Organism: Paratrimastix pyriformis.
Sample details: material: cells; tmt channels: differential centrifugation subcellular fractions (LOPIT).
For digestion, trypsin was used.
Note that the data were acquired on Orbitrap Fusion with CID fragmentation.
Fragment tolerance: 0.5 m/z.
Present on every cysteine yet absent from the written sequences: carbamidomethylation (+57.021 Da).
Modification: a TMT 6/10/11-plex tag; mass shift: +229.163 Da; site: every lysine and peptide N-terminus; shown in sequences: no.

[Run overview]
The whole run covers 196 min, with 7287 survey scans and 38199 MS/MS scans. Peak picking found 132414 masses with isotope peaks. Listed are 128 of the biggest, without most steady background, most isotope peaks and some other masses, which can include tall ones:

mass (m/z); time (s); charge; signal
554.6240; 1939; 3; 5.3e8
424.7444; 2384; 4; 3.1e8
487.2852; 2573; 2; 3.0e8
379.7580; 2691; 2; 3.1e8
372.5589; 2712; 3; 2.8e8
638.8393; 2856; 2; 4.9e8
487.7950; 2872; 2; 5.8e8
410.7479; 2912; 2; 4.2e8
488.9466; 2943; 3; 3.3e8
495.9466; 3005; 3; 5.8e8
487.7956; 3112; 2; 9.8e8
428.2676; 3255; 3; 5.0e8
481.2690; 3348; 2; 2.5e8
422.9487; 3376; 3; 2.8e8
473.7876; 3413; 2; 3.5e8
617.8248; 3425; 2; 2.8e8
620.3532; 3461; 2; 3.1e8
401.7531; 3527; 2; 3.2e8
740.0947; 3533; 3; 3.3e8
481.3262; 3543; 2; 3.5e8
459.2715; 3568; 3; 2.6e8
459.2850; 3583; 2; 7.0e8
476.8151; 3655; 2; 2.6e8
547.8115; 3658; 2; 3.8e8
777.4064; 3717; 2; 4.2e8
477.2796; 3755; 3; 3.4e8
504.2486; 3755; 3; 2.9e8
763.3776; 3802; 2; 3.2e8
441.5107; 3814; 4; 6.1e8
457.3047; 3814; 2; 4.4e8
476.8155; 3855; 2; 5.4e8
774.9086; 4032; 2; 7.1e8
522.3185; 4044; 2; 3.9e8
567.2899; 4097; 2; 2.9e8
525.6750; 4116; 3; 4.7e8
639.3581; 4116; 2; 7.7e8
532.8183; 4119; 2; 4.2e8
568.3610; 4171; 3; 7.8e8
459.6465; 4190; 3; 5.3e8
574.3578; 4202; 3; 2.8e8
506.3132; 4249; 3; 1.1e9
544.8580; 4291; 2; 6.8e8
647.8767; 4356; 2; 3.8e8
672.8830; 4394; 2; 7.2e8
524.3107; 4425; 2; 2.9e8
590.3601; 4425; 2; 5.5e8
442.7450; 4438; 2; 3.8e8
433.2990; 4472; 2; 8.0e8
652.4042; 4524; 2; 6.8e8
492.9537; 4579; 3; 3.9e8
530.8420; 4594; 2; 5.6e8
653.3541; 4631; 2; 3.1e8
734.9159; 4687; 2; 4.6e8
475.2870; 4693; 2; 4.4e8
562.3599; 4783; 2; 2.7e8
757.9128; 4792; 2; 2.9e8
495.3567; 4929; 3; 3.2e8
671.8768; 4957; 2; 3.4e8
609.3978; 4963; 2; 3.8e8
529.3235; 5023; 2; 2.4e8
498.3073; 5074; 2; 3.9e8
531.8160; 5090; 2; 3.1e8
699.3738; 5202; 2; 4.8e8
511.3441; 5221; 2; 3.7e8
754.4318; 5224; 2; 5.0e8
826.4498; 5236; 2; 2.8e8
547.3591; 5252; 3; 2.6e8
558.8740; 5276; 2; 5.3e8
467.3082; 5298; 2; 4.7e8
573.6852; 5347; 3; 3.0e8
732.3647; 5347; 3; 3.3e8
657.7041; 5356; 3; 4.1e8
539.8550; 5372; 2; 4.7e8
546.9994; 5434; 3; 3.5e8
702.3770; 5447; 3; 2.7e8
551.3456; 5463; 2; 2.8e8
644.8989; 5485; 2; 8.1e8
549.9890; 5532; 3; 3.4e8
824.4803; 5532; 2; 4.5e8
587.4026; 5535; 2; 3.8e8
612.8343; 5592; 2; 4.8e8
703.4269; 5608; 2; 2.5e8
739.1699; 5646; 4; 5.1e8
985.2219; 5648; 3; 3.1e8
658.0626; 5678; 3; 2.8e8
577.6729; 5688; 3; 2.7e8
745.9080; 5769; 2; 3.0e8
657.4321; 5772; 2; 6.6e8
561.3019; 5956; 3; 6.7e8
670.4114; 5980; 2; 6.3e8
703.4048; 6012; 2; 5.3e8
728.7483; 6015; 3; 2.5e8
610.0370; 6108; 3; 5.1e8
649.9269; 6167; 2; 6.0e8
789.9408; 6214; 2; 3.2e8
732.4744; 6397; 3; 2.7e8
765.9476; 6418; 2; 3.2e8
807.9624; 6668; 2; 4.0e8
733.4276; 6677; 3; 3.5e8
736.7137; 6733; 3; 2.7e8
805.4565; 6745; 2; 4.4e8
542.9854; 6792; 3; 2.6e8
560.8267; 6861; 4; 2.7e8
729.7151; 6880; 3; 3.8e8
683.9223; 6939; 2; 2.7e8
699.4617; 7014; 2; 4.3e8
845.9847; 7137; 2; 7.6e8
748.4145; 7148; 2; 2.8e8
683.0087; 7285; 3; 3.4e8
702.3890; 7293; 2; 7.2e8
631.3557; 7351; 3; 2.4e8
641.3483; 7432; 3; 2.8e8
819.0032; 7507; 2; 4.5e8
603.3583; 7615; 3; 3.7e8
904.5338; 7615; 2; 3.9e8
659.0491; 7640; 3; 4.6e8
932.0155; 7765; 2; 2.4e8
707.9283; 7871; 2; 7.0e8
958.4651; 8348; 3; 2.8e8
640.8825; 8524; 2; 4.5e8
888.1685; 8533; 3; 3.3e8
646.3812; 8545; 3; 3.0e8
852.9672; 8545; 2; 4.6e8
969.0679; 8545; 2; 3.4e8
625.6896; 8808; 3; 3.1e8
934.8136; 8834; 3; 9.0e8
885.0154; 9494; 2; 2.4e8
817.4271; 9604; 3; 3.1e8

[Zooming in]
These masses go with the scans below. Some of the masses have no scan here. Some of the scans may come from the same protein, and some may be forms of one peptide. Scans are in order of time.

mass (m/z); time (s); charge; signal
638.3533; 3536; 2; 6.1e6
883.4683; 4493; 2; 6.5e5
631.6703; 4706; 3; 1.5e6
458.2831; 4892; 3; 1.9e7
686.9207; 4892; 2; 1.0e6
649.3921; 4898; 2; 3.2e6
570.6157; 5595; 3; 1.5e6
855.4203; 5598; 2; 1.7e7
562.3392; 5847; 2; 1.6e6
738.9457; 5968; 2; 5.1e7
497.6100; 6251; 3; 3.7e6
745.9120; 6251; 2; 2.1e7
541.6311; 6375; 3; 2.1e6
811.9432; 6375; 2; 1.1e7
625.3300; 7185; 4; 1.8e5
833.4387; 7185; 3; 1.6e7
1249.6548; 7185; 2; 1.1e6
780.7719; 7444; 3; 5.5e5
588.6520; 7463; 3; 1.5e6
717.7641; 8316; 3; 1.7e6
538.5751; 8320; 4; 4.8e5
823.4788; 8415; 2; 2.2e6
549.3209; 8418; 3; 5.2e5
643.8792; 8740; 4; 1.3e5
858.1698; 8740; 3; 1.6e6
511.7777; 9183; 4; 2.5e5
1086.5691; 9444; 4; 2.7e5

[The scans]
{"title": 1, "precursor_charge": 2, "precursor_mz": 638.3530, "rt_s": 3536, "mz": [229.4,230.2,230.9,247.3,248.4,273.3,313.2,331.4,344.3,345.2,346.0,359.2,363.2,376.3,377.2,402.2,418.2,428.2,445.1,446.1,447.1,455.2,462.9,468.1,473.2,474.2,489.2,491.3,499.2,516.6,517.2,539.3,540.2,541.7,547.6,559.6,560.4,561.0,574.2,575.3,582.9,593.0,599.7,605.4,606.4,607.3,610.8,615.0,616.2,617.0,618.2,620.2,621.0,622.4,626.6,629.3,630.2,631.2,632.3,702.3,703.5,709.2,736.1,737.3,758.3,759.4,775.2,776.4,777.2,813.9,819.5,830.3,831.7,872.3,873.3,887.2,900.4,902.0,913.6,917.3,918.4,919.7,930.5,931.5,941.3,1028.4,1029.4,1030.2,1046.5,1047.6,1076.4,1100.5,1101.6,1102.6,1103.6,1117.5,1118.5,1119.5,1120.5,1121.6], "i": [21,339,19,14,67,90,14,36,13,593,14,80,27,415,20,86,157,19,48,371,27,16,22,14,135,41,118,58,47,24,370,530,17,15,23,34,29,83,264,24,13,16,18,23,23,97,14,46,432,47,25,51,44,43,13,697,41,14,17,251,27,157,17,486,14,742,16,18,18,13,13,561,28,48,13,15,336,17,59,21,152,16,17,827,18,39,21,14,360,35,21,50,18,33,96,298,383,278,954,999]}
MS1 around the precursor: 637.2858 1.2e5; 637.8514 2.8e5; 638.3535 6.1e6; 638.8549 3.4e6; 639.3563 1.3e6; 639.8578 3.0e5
Peptide: DTAGYYK
ID confidence: high
Alternative assignments: none
Peaks accounted for: 931.5: y6+ | 759.4: y4+ | 629.3: prec-H2O++ | 345.2: b1+ | 830.3: y5+ | 539.3: y2+ | 737.3: b5+ | 376.3: y1+ | 446.1: b2+ | 517.2: b3+ | 900.4: b6+ | 574.2: b4+ | 702.3: y3+ | 418.2: a2+ | 489.2: a3+ | 359.2: y1-NH3+ | 499.2: b3-H2O+ | 447.1: b2+ 13C | 575.3: b4+ 13C | 377.2: y1+ 13C | 540.2: y2+ 13C

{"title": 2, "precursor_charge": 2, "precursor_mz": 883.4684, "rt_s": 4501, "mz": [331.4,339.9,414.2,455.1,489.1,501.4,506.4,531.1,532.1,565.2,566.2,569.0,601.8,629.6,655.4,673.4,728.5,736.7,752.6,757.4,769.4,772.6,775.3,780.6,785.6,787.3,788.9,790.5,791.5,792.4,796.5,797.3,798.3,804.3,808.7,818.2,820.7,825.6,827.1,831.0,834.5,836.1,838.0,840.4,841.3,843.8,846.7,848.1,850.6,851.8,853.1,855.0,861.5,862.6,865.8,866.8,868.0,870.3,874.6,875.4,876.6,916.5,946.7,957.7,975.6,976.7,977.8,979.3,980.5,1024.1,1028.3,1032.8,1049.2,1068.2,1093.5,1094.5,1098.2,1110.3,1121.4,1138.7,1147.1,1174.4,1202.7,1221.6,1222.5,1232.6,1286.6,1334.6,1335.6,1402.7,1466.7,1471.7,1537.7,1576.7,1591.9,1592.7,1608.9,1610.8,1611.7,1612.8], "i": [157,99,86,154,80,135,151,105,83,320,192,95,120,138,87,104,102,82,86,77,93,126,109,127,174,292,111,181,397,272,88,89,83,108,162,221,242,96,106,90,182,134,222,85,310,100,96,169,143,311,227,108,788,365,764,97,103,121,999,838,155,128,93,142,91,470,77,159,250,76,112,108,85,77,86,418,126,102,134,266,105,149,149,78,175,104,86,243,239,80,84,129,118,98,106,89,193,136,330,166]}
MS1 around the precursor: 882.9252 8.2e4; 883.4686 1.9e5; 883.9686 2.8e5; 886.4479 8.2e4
Peptide: TTLQNSTPELYNR
ID confidence: high
Alternative assignments: none
Peaks accounted for: 874.6: prec-H2O++ | 791.5: y6+ | 565.2: y4+ | 787.3: b5+ | 1334.6: y11+ | 1335.6: y11+ 13C | 979.3: y8+ | 1591.9: b12+ | 673.4: b4+ | 769.4: b5-H2O+ | 975.6: b7+ | 1592.7: b12+ 13C | 655.4: b4-H2O+ | 1093.5: y9+ | 1286.6: a10+ | 414.2: b2-H2O+ | 1221.6: y10+

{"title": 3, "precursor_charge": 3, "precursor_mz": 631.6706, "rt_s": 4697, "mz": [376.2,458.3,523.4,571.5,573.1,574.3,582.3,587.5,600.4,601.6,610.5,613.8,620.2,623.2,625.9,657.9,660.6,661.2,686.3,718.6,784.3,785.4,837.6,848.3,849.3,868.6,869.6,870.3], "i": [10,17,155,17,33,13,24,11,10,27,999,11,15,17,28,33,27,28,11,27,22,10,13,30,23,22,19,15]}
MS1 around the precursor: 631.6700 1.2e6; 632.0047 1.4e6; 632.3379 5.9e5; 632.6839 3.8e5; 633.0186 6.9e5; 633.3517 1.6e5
Peptide: LDDKDGVLPM[Oxidation]CR
ID confidence: fairly high
Alternative assignments: none
Peaks accounted for: 523.4: b5++ | 657.9: b8++ | 573.1: b3+ | 848.3: y7+ | 625.9: prec-H2O+++ | 601.6: b7++ | 718.6: y10++ | 574.3: b3+ 13C

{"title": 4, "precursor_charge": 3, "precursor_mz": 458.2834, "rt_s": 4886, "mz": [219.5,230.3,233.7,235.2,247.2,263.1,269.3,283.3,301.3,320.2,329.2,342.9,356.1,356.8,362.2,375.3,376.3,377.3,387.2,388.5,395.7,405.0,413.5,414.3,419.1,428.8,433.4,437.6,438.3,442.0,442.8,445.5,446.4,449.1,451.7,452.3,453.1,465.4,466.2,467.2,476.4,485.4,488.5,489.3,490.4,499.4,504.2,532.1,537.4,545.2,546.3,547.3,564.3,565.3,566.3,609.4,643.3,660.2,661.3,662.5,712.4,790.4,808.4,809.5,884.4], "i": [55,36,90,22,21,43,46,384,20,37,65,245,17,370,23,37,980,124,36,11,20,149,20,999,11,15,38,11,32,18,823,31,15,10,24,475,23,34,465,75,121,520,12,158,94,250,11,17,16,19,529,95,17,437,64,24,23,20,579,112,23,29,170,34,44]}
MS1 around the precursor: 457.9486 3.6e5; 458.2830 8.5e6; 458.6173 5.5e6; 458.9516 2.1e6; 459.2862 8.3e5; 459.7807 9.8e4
Peptide: VHVFDGIK
ID confidence: high
Alternative assignments: none
Peaks accounted for: 414.3: b5++ | 376.3: y1+ | 442.8: b6++ | 661.3: y4+ | 546.3: y3+ | 452.3: prec-H2O+++ | 466.2: b2+ | 565.3: b3+ | 283.3: b3++ | 356.8: b4++ | 499.4: b7++ | 808.4: y5+ | 489.3: y2+ | 405.0: y5++ | 377.3: y1+ 13C | 233.7: b2++ | 467.2: b2+ 13C | 329.2: b1+ | 566.3: b3+ 13C | 884.4: b6+ | 809.5: y5+ 13C | 438.3: a2+ | 790.4: y5-H2O+ | 712.4: b4+ | 301.3: a1+

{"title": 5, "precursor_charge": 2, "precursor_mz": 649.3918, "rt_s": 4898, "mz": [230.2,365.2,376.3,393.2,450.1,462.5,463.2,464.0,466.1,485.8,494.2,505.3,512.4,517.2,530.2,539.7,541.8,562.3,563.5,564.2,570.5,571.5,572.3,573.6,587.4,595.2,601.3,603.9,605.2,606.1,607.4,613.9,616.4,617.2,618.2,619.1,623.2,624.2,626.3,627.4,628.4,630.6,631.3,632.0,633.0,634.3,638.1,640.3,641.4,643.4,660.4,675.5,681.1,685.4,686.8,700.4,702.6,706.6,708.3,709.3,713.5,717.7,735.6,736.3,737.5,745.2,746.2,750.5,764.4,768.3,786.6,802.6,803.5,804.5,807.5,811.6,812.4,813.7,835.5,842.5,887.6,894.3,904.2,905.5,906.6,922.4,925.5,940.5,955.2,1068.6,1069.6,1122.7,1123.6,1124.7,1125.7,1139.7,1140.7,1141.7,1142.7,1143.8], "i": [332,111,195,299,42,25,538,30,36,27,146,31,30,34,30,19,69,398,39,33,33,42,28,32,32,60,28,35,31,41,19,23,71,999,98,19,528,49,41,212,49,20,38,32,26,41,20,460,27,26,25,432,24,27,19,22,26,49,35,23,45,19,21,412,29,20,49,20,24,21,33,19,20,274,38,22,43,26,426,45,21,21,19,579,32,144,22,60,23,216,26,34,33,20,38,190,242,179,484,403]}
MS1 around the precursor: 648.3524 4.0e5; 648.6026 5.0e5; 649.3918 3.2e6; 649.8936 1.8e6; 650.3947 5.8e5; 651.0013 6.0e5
Peptide: YTELVSK
ID confidence: high
Alternative assignments: none
Peaks accounted for: 905.5: y6+ | 463.2: y2+ | 623.2: b3+ | 640.3: prec-H2O++ | 675.5: y4+ | 835.5: b5+ | 736.3: b4+ | 562.3: y3+ | 393.2: b1+ | 804.5: y5+ | 376.3: y1+ | 494.2: b2+ | 922.4: b6+ | 365.2: a1+ | 624.2: b3+ 13C | 807.5: a5+ | 906.6: y6+ 13C | 605.2: b3-H2O+ | 737.5: b4+ 13C | 887.6: y6-H2O+

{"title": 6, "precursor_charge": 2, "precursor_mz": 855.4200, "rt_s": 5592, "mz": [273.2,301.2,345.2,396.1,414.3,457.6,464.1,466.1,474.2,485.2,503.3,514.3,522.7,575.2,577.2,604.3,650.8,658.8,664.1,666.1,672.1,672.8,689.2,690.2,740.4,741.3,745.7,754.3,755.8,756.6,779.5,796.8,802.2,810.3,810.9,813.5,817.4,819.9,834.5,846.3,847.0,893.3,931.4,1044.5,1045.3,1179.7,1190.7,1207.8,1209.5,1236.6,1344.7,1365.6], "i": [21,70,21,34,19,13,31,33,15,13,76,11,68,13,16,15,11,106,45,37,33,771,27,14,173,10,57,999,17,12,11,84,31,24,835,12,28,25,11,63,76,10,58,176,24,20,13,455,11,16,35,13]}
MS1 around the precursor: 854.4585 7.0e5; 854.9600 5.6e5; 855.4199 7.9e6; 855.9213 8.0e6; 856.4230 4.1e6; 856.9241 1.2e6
Peptide: DETNQNLYHYLA
ID confidence: high
Alternative assignments: none
Peaks accounted for: 754.3: b10++ | 810.9: b11++ | 672.8: b9++ | 1207.8: b8+ | 1044.5: b7+ | 503.3: y4+ | 931.4: b6+ | 1344.7: b9+ | 817.4: b5+ | 689.2: b4+ | 1045.3: b7+ 13C | 345.2: b1+ | 474.2: b2+ | 690.2: b4+ 13C | 575.2: b3+

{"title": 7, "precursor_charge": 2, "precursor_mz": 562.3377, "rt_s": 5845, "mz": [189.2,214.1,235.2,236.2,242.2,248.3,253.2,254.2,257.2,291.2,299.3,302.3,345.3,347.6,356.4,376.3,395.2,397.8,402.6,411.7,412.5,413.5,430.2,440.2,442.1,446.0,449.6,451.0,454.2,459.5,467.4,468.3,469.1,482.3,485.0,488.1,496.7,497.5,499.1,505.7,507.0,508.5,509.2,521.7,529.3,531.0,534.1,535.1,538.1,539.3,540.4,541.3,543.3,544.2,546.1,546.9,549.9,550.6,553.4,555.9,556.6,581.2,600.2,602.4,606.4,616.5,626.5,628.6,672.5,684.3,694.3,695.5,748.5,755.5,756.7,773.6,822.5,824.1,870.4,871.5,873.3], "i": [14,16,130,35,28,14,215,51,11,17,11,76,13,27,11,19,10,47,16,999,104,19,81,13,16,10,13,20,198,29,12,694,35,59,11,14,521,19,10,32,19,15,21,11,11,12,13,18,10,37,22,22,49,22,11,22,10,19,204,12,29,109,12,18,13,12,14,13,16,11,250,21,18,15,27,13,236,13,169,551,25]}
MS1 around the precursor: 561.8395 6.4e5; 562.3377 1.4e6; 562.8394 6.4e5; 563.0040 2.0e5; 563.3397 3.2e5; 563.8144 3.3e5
Peptide: DHVIQIGL
ID confidence: high
Alternative assignments: none
Peaks accounted for: 411.7: b5++ | 468.3: b6++ | 496.7: b7++ | 694.3: b4+ | 822.5: b5+ | 454.2: a2+ | 581.2: b3+ | 430.2: y4+ | 302.3: y3+ | 482.3: b2+ | 543.3: y5+ | 544.2: y5+ 13C

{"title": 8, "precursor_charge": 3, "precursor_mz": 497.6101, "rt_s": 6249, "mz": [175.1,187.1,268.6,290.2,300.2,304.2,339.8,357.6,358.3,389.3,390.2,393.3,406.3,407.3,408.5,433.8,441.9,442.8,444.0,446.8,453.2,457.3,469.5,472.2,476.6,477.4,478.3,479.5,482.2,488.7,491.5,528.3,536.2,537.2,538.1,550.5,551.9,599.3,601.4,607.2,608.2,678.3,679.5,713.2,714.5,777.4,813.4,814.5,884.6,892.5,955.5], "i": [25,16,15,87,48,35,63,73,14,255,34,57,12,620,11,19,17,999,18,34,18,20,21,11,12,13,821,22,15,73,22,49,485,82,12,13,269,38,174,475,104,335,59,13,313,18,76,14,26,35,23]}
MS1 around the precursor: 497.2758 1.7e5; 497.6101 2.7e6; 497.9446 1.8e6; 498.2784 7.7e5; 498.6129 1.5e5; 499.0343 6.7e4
Peptide: VQAADVAAFVDR
ID confidence: high
Alternative assignments: none
Peaks accounted for: 442.8: b7++ | 478.3: b8++ | 407.3: b6++ | 536.2: y4+ | 607.2: y5+ | 678.3: y6+ | 714.5: b5+ | 551.9: b9++ | 389.3: y3+ or y7++ | 601.4: b10++ | 608.2: y5+ 13C | 290.2: y2+ | 537.2: y4+ 13C | 813.4: b6+ | 339.8: y6++ | 679.5: y6+ 13C | 528.3: b3+ | 599.3: b4+ | 304.2: y5++ | 892.5: y8+ | 446.8: y8++ | 884.6: b7+ | 175.1: y1+ | 955.5: b8+ | 469.5: b8-H2O++ | 814.5: b6+ 13C

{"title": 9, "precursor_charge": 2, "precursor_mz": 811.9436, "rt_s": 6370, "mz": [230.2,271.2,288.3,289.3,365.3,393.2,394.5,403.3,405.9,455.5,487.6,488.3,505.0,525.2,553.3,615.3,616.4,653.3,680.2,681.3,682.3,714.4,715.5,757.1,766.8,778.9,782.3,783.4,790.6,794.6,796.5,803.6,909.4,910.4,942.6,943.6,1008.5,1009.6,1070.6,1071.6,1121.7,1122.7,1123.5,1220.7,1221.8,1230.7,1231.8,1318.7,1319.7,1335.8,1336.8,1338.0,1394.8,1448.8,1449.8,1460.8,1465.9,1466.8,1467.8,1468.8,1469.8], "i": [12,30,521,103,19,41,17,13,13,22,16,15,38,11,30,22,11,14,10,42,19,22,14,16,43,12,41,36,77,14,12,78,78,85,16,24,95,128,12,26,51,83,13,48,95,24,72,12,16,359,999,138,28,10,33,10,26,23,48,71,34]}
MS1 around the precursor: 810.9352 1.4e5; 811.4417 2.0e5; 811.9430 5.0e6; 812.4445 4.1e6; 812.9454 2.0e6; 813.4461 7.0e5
Peptide: YCQEVVLVDIR
ID confidence: high
Alternative assignments: none
Peaks accounted for: 288.3: y2+ | 1335.8: b9+ | 1008.5: b6+ | 909.4: b5+ | 1121.7: b7+ | 1220.7: b8+ | 681.3: b3+ | 782.3: a4+ | 393.2: b1+ | 271.2: y2-NH3+ | 553.3: b2+ | 1230.7: y10+ | 615.3: y5+ | 714.4: y6+ | 682.3: b3+ 13C | 403.3: y3+ | 616.4: y5+ 13C | 1448.8: b10+

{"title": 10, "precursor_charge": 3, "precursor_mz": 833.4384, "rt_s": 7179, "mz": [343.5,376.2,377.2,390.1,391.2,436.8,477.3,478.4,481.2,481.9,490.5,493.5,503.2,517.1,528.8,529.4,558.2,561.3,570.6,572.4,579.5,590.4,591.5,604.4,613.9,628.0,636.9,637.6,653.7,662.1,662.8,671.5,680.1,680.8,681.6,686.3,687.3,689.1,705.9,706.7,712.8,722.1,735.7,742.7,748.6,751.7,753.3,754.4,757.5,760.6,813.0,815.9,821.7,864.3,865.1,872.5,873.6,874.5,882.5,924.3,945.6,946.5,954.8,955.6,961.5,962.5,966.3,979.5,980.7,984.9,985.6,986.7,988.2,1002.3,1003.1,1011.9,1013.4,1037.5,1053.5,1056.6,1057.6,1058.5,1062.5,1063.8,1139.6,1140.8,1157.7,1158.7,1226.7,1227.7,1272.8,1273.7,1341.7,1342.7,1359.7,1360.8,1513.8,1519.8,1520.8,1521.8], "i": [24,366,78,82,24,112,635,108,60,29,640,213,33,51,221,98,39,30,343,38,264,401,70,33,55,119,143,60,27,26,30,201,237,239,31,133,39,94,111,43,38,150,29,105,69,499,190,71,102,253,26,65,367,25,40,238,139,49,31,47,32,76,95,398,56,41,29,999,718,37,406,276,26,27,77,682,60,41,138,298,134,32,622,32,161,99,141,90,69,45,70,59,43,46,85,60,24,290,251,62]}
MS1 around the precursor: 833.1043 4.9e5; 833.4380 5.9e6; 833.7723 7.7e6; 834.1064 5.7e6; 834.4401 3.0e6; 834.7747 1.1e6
Peptide: LSQQWIATDSCPEYLTK
ID confidence: high
Alternative assignments: none
Peaks accounted for: 979.5: y6+ | 1011.9: b15++ | 490.5: y6++ | 477.3: y2+ | 1062.5: b16++ | 751.7: b11-H2O++ | 985.6: b6+ | 590.4: y3+ | 376.2: y1+ | 570.6: b8-H2O++ or y7++ | 1056.6: b7+ | 1519.8: b11+ | 986.7: b6+ 13C | 579.5: b8++ | 760.6: b11++ | 1520.8: b11+ 13C | 680.8: b10++ | 872.5: b5+ | 528.8: b7++ | 493.5: b6++ | 671.5: y9++ or b10-H2O++ | 753.3: y4+ | 1139.6: y7+ | 722.1: y10++ | 636.9: b9++ | 1157.7: b8+ | 1057.6: b7+ 13C | 686.3: b4+ | 628.0: b9-H2O++ | 436.8: b5++ | 478.4: y2+ 13C | 757.5: y11++ | 1140.8: y7+ 13C | 954.8: b14++ | 1158.7: b8+ 13C | 1359.7: b10+ | 377.2: y1+ 13C | 754.4: y4+ 13C | 591.5: y3+ 13C | 1272.8: b9+ | 1226.7: y8+ | 1360.8: b10+ 13C | 1273.7: b9+ 13C | 961.5: y6-H2O+ | 613.9: y8++ | 1227.7: y8+ 13C | 962.5: y6-H2O+ 13C | 687.3: b4+ 13C | 572.4: y3-H2O+ | 882.5: y5+ | 1513.8: y11+

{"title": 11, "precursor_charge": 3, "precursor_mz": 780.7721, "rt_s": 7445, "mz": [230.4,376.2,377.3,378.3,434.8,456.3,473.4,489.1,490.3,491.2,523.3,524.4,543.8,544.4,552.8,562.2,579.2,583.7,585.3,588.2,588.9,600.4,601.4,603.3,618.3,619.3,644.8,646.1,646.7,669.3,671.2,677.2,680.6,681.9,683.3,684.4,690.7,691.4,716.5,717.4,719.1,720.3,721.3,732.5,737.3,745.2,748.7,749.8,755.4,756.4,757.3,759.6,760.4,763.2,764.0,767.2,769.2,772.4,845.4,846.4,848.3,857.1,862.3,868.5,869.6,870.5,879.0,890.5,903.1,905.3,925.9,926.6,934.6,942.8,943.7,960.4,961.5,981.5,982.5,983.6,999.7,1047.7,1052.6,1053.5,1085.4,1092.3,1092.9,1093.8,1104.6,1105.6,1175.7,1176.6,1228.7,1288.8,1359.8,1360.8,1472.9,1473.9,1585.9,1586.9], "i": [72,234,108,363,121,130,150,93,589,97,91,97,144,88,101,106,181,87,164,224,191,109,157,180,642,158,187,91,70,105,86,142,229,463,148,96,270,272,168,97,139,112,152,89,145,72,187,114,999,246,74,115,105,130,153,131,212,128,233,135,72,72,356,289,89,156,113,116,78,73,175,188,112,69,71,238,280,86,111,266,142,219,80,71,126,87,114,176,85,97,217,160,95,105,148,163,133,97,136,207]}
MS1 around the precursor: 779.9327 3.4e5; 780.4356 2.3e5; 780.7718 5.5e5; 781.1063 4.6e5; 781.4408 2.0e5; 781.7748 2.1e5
Peptide: LIEMEN[Deamidated]SGALALLHQNK
ID confidence: high
Alternative assignments: none
Peaks accounted for: 755.4: y4+ | 618.3: y3+ | 490.3: y2+ | 681.9: y11-H2O++ | 378.3: y4++ | 862.3: b14++ | 868.5: y5+ | 691.4: y11++ | 756.4: y4+ 13C | 960.4: b6+ | 376.2: y1+ | 845.4: b5+ | 680.6: b11++ | 588.2: b9++ | 644.8: b10++ | 748.7: y12++ | 925.9: b15++ | 716.5: b4+ | 585.3: b3+ | 619.3: y3+ 13C | 543.8: b8-H2O++ | 999.7: y16++ | 1585.9: b13+ | 846.4: b5+ 13C | 456.3: b2+ | 434.8: y5++ | 552.8: b8++ | 717.4: b4+ 13C | 491.2: y2+ 13C | 869.6: y5+ 13C | 981.5: y6+ | 1104.6: b8+ | 1052.6: y7+ | 942.8: y15++

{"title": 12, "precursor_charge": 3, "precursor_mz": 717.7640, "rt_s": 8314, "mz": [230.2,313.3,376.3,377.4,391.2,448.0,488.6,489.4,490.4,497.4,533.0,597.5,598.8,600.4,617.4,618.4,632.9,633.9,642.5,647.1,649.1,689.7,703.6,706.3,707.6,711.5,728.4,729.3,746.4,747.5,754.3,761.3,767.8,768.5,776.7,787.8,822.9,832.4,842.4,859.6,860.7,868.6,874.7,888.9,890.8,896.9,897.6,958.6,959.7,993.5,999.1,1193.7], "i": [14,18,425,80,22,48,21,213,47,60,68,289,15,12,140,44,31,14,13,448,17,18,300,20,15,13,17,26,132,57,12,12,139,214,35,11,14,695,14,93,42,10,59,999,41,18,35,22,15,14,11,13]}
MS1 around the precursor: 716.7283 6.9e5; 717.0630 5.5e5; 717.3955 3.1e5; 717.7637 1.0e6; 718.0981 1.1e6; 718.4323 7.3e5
Peptide: LTHAELVAEVIEQLK
ID confidence: high
Alternative assignments: none
Peaks accounted for: 888.9: b14++ | 832.4: b13++ | 647.1: b10++ | 376.3: y1+ | 703.6: b11++ | 597.5: b9++ | 489.4: y2+ | 617.4: y3+ | 767.8: b12++ | 746.4: y4+ | 859.6: y5+ | 377.4: y1+ 13C | 533.0: b8++ | 497.4: b7++ | 747.5: y4+ 13C | 448.0: b6++ | 490.4: y2+ 13C | 618.4: y3+ 13C | 860.7: y5+ 13C | 729.3: y4-NH3+ | 958.6: y6+ | 391.2: b5++ | 959.7: y6+ 13C

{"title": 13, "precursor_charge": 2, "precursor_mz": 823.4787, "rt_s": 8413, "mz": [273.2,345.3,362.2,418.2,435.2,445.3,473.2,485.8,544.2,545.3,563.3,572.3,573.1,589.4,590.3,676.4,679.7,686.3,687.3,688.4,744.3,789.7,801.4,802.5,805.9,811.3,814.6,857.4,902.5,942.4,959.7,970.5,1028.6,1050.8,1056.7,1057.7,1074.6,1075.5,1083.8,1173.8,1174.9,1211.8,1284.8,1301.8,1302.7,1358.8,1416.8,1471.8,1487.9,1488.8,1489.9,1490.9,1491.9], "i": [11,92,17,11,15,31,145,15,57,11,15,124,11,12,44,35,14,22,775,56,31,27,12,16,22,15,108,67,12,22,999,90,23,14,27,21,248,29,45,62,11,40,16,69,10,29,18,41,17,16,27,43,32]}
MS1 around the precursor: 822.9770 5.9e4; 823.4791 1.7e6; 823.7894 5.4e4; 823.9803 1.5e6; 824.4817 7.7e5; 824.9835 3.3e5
Peptide: DQVN[Deamidated]GIILQFIR
ID confidence: high
Alternative assignments: none
Peaks accounted for: 959.7: y8+ | 687.3: b4+ | 1074.6: y9+ | 473.2: b2+ | 572.3: b3+ | 814.6: prec-H2O++ | 345.3: b1+ | 970.5: b7+ | 1301.8: y11+ | 857.4: b6+ | 1173.8: y10+ | 544.2: a3+ | 688.4: b4+ 13C | 1083.8: b8+ | 1471.8: b11+ | 1211.8: b9+ | 676.4: y5+ | 445.3: a2+ | 744.3: b5+ | 1358.8: b10+ | 1075.5: y9+ 13C | 1056.7: y9-H2O+ | 789.7: y6+ | 1174.9: y10+ 13C | 573.1: b3+ 13C | 1302.7: y11+ 13C

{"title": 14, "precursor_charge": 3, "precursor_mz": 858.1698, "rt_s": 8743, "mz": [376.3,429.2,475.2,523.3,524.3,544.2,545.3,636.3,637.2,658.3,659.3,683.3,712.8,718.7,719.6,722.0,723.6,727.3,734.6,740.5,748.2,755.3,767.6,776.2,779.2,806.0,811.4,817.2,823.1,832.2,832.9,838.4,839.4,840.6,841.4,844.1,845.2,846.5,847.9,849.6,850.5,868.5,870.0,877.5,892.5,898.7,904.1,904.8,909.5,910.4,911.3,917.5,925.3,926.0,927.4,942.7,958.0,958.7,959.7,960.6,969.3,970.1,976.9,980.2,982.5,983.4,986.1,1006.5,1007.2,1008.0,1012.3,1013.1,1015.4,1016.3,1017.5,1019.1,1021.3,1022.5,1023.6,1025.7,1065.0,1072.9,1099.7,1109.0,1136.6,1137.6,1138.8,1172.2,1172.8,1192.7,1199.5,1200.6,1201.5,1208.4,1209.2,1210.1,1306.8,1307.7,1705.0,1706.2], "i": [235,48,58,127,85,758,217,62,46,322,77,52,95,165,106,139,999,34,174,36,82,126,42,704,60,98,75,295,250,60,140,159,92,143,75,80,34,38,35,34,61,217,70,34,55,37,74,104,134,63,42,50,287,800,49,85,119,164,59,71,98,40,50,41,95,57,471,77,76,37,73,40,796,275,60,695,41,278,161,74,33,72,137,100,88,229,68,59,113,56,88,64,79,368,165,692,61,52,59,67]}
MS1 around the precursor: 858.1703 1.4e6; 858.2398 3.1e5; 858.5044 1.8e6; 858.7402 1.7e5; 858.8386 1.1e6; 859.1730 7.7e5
Peptide: AGADNPLPLKDLADSLFK
ID confidence: high
Alternative assignments: none
Peaks accounted for: 723.6: y4+ | 1015.4: y14++ | 544.2: b4+ | 776.2: b11++ | 658.3: b5+ | 925.3: b14++ | 1022.5: y7+ | 376.3: y1+ | 1137.6: y8+ | 868.5: b7+ | 545.3: b4+ 13C | 718.7: b10++ | 1023.6: y7+ 13C | 838.4: y5+ | 832.9: b12++ | 909.5: y6+ or y12++ | 523.3: y2+ | 755.3: b6+ | 958.0: y13++ | 969.3: b15++ | 839.4: y5+ 13C | 1136.6: y17++ | 748.2: y9++ | 844.1: y11-H2O++ | 659.3: b5+ 13C | 1025.7: b16++ | 1706.2: y11+ 13C | 636.3: y3+ | 850.5: b7-H2O+ | 1705.0: y11+ | 892.5: y6-NH3+ | 429.2: b3+ | 727.3: a6+

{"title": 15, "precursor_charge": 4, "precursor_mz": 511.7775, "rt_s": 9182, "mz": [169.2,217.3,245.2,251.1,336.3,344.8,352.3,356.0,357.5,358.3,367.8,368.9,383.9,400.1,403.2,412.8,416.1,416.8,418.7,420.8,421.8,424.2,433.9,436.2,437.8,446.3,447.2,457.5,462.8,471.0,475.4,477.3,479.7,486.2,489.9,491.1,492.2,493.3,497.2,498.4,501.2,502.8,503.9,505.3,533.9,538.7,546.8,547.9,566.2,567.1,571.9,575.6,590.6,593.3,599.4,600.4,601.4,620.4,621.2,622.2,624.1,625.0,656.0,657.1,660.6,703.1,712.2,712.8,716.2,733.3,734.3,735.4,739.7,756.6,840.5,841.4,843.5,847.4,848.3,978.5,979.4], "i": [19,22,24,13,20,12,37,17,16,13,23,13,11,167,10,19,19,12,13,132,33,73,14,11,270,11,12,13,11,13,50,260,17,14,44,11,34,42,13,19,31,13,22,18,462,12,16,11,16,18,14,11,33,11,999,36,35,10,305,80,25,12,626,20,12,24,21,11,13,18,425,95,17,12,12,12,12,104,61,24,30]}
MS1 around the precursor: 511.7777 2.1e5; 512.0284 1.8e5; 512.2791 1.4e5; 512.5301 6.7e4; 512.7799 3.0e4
Peptide: FDELLMLLHHYVER
ID confidence: high
Alternative assignments: none
Peaks accounted for: 599.4: y9++ | 656.0: y10++ | 533.9: y8++ | 734.3: b4+ | 621.2: b3+ | 437.8: y10+++ | 477.3: y7++ | 400.1: y9+++ | 420.8: y6++ | 847.4: b5+ | 735.4: b4+ 13C | 622.2: b3+ 13C | 848.3: b5+ 13C | 352.3: y5++ | 492.2: b2+ | 703.1: y5+ | 978.5: b6+

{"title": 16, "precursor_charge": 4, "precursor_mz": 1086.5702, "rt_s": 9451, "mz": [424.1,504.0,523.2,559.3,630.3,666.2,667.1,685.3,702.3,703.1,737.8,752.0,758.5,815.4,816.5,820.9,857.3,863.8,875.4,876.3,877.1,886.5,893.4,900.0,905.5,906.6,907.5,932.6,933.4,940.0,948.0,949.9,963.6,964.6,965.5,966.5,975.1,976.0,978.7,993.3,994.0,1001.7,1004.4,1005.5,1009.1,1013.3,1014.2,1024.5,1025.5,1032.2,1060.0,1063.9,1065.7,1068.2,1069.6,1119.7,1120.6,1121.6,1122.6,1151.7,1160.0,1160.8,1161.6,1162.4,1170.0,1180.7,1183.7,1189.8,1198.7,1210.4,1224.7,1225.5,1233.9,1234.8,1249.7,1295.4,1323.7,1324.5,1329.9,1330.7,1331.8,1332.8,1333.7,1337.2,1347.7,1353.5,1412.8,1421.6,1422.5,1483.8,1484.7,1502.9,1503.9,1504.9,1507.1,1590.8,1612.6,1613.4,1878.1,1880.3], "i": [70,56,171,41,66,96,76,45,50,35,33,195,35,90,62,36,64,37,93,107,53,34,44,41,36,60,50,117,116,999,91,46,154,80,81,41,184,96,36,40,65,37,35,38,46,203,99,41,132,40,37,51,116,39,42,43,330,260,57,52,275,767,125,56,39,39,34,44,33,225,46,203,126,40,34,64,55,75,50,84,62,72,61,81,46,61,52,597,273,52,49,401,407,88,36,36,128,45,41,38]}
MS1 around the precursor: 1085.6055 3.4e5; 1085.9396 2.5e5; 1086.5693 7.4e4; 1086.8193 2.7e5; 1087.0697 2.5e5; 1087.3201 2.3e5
Peptide: unidentified

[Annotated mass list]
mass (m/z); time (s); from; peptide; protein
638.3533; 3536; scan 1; DTAGYYK; Cullin 1 (A0ABQ8UQZ9)
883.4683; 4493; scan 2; TTLQNSTPELYNR; Cullin 1 (A0ABQ8UQZ9)
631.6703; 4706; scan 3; LDDKDGVLPM[Oxidation]CR; Cullin 1 (A0ABQ8UQZ9)
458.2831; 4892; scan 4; VHVFDGIK; Cullin 1 (A0ABQ8UQZ9)
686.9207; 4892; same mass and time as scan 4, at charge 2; VHVFDGIK; Cullin 1 (A0ABQ8UQZ9)
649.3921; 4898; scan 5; YTELVSK; Cullin 1 (A0ABQ8UQZ9)
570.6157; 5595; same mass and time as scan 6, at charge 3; DETNQNLYHYLA; Cullin 1 (A0ABQ8UQZ9)
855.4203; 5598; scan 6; DETNQNLYHYLA; Cullin 1 (A0ABQ8UQZ9)
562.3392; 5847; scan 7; DHVIQIGL; Cullin 1 (A0ABQ8UQZ9)
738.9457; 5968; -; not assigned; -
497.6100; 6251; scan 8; VQAADVAAFVDR; Cullin 1 (A0ABQ8UQZ9)
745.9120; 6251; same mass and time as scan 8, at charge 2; VQAADVAAFVDR; Cullin 1 (A0ABQ8UQZ9)
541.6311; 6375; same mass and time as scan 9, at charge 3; YCQEVVLVDIR; Cullin 1 (A0ABQ8UQZ9)
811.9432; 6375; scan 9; YCQEVVLVDIR; Cullin 1 (A0ABQ8UQZ9)
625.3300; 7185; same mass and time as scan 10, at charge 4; LSQQWIATDSCPEYLTK; Cullin 1 (A0ABQ8UQZ9)
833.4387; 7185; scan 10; LSQQWIATDSCPEYLTK; Cullin 1 (A0ABQ8UQZ9)
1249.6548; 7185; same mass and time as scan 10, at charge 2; LSQQWIATDSCPEYLTK; Cullin 1 (A0ABQ8UQZ9)
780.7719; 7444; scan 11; LIEMEN[Deamidated]SGALALLHQNK; Cullin 1 (A0ABQ8UQZ9)
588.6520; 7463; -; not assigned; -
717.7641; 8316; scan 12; LTHAELVAEVIEQLK; Cullin 1 (A0ABQ8UQZ9)
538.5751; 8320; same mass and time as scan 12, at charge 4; LTHAELVAEVIEQLK; Cullin 1 (A0ABQ8UQZ9)
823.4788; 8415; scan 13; DQVN[Deamidated]GIILQFIR; Cullin 1 (A0ABQ8UQZ9)
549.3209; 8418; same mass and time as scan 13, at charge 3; DQVN[Deamidated]GIILQFIR; Cullin 1 (A0ABQ8UQZ9)
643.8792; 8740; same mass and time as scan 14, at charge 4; AGADNPLPLKDLADSLFK; Cullin 1 (A0ABQ8UQZ9)
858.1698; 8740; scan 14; AGADNPLPLKDLADSLFK; Cullin 1 (A0ABQ8UQZ9)
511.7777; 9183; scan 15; FDELLMLLHHYVER; Cullin 1 (A0ABQ8UQZ9)
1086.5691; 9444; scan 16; not assigned; -

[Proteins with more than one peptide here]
- Scans 1, 2, 3, 4, 5, 6, 7, 8, 9, 10, 11, 12, 13, 14 and 15: 15 peptides of Cullin 1 (PAPYR_2292, A0ABQ8UQZ9). These scans cover residues 97-109, 117-127, 174-211, 253-259, 261-277, 317-333, 347-358, 362-369, 378-389, 397-403, 460-473, 740-754 and 779-790 of its 790 residues.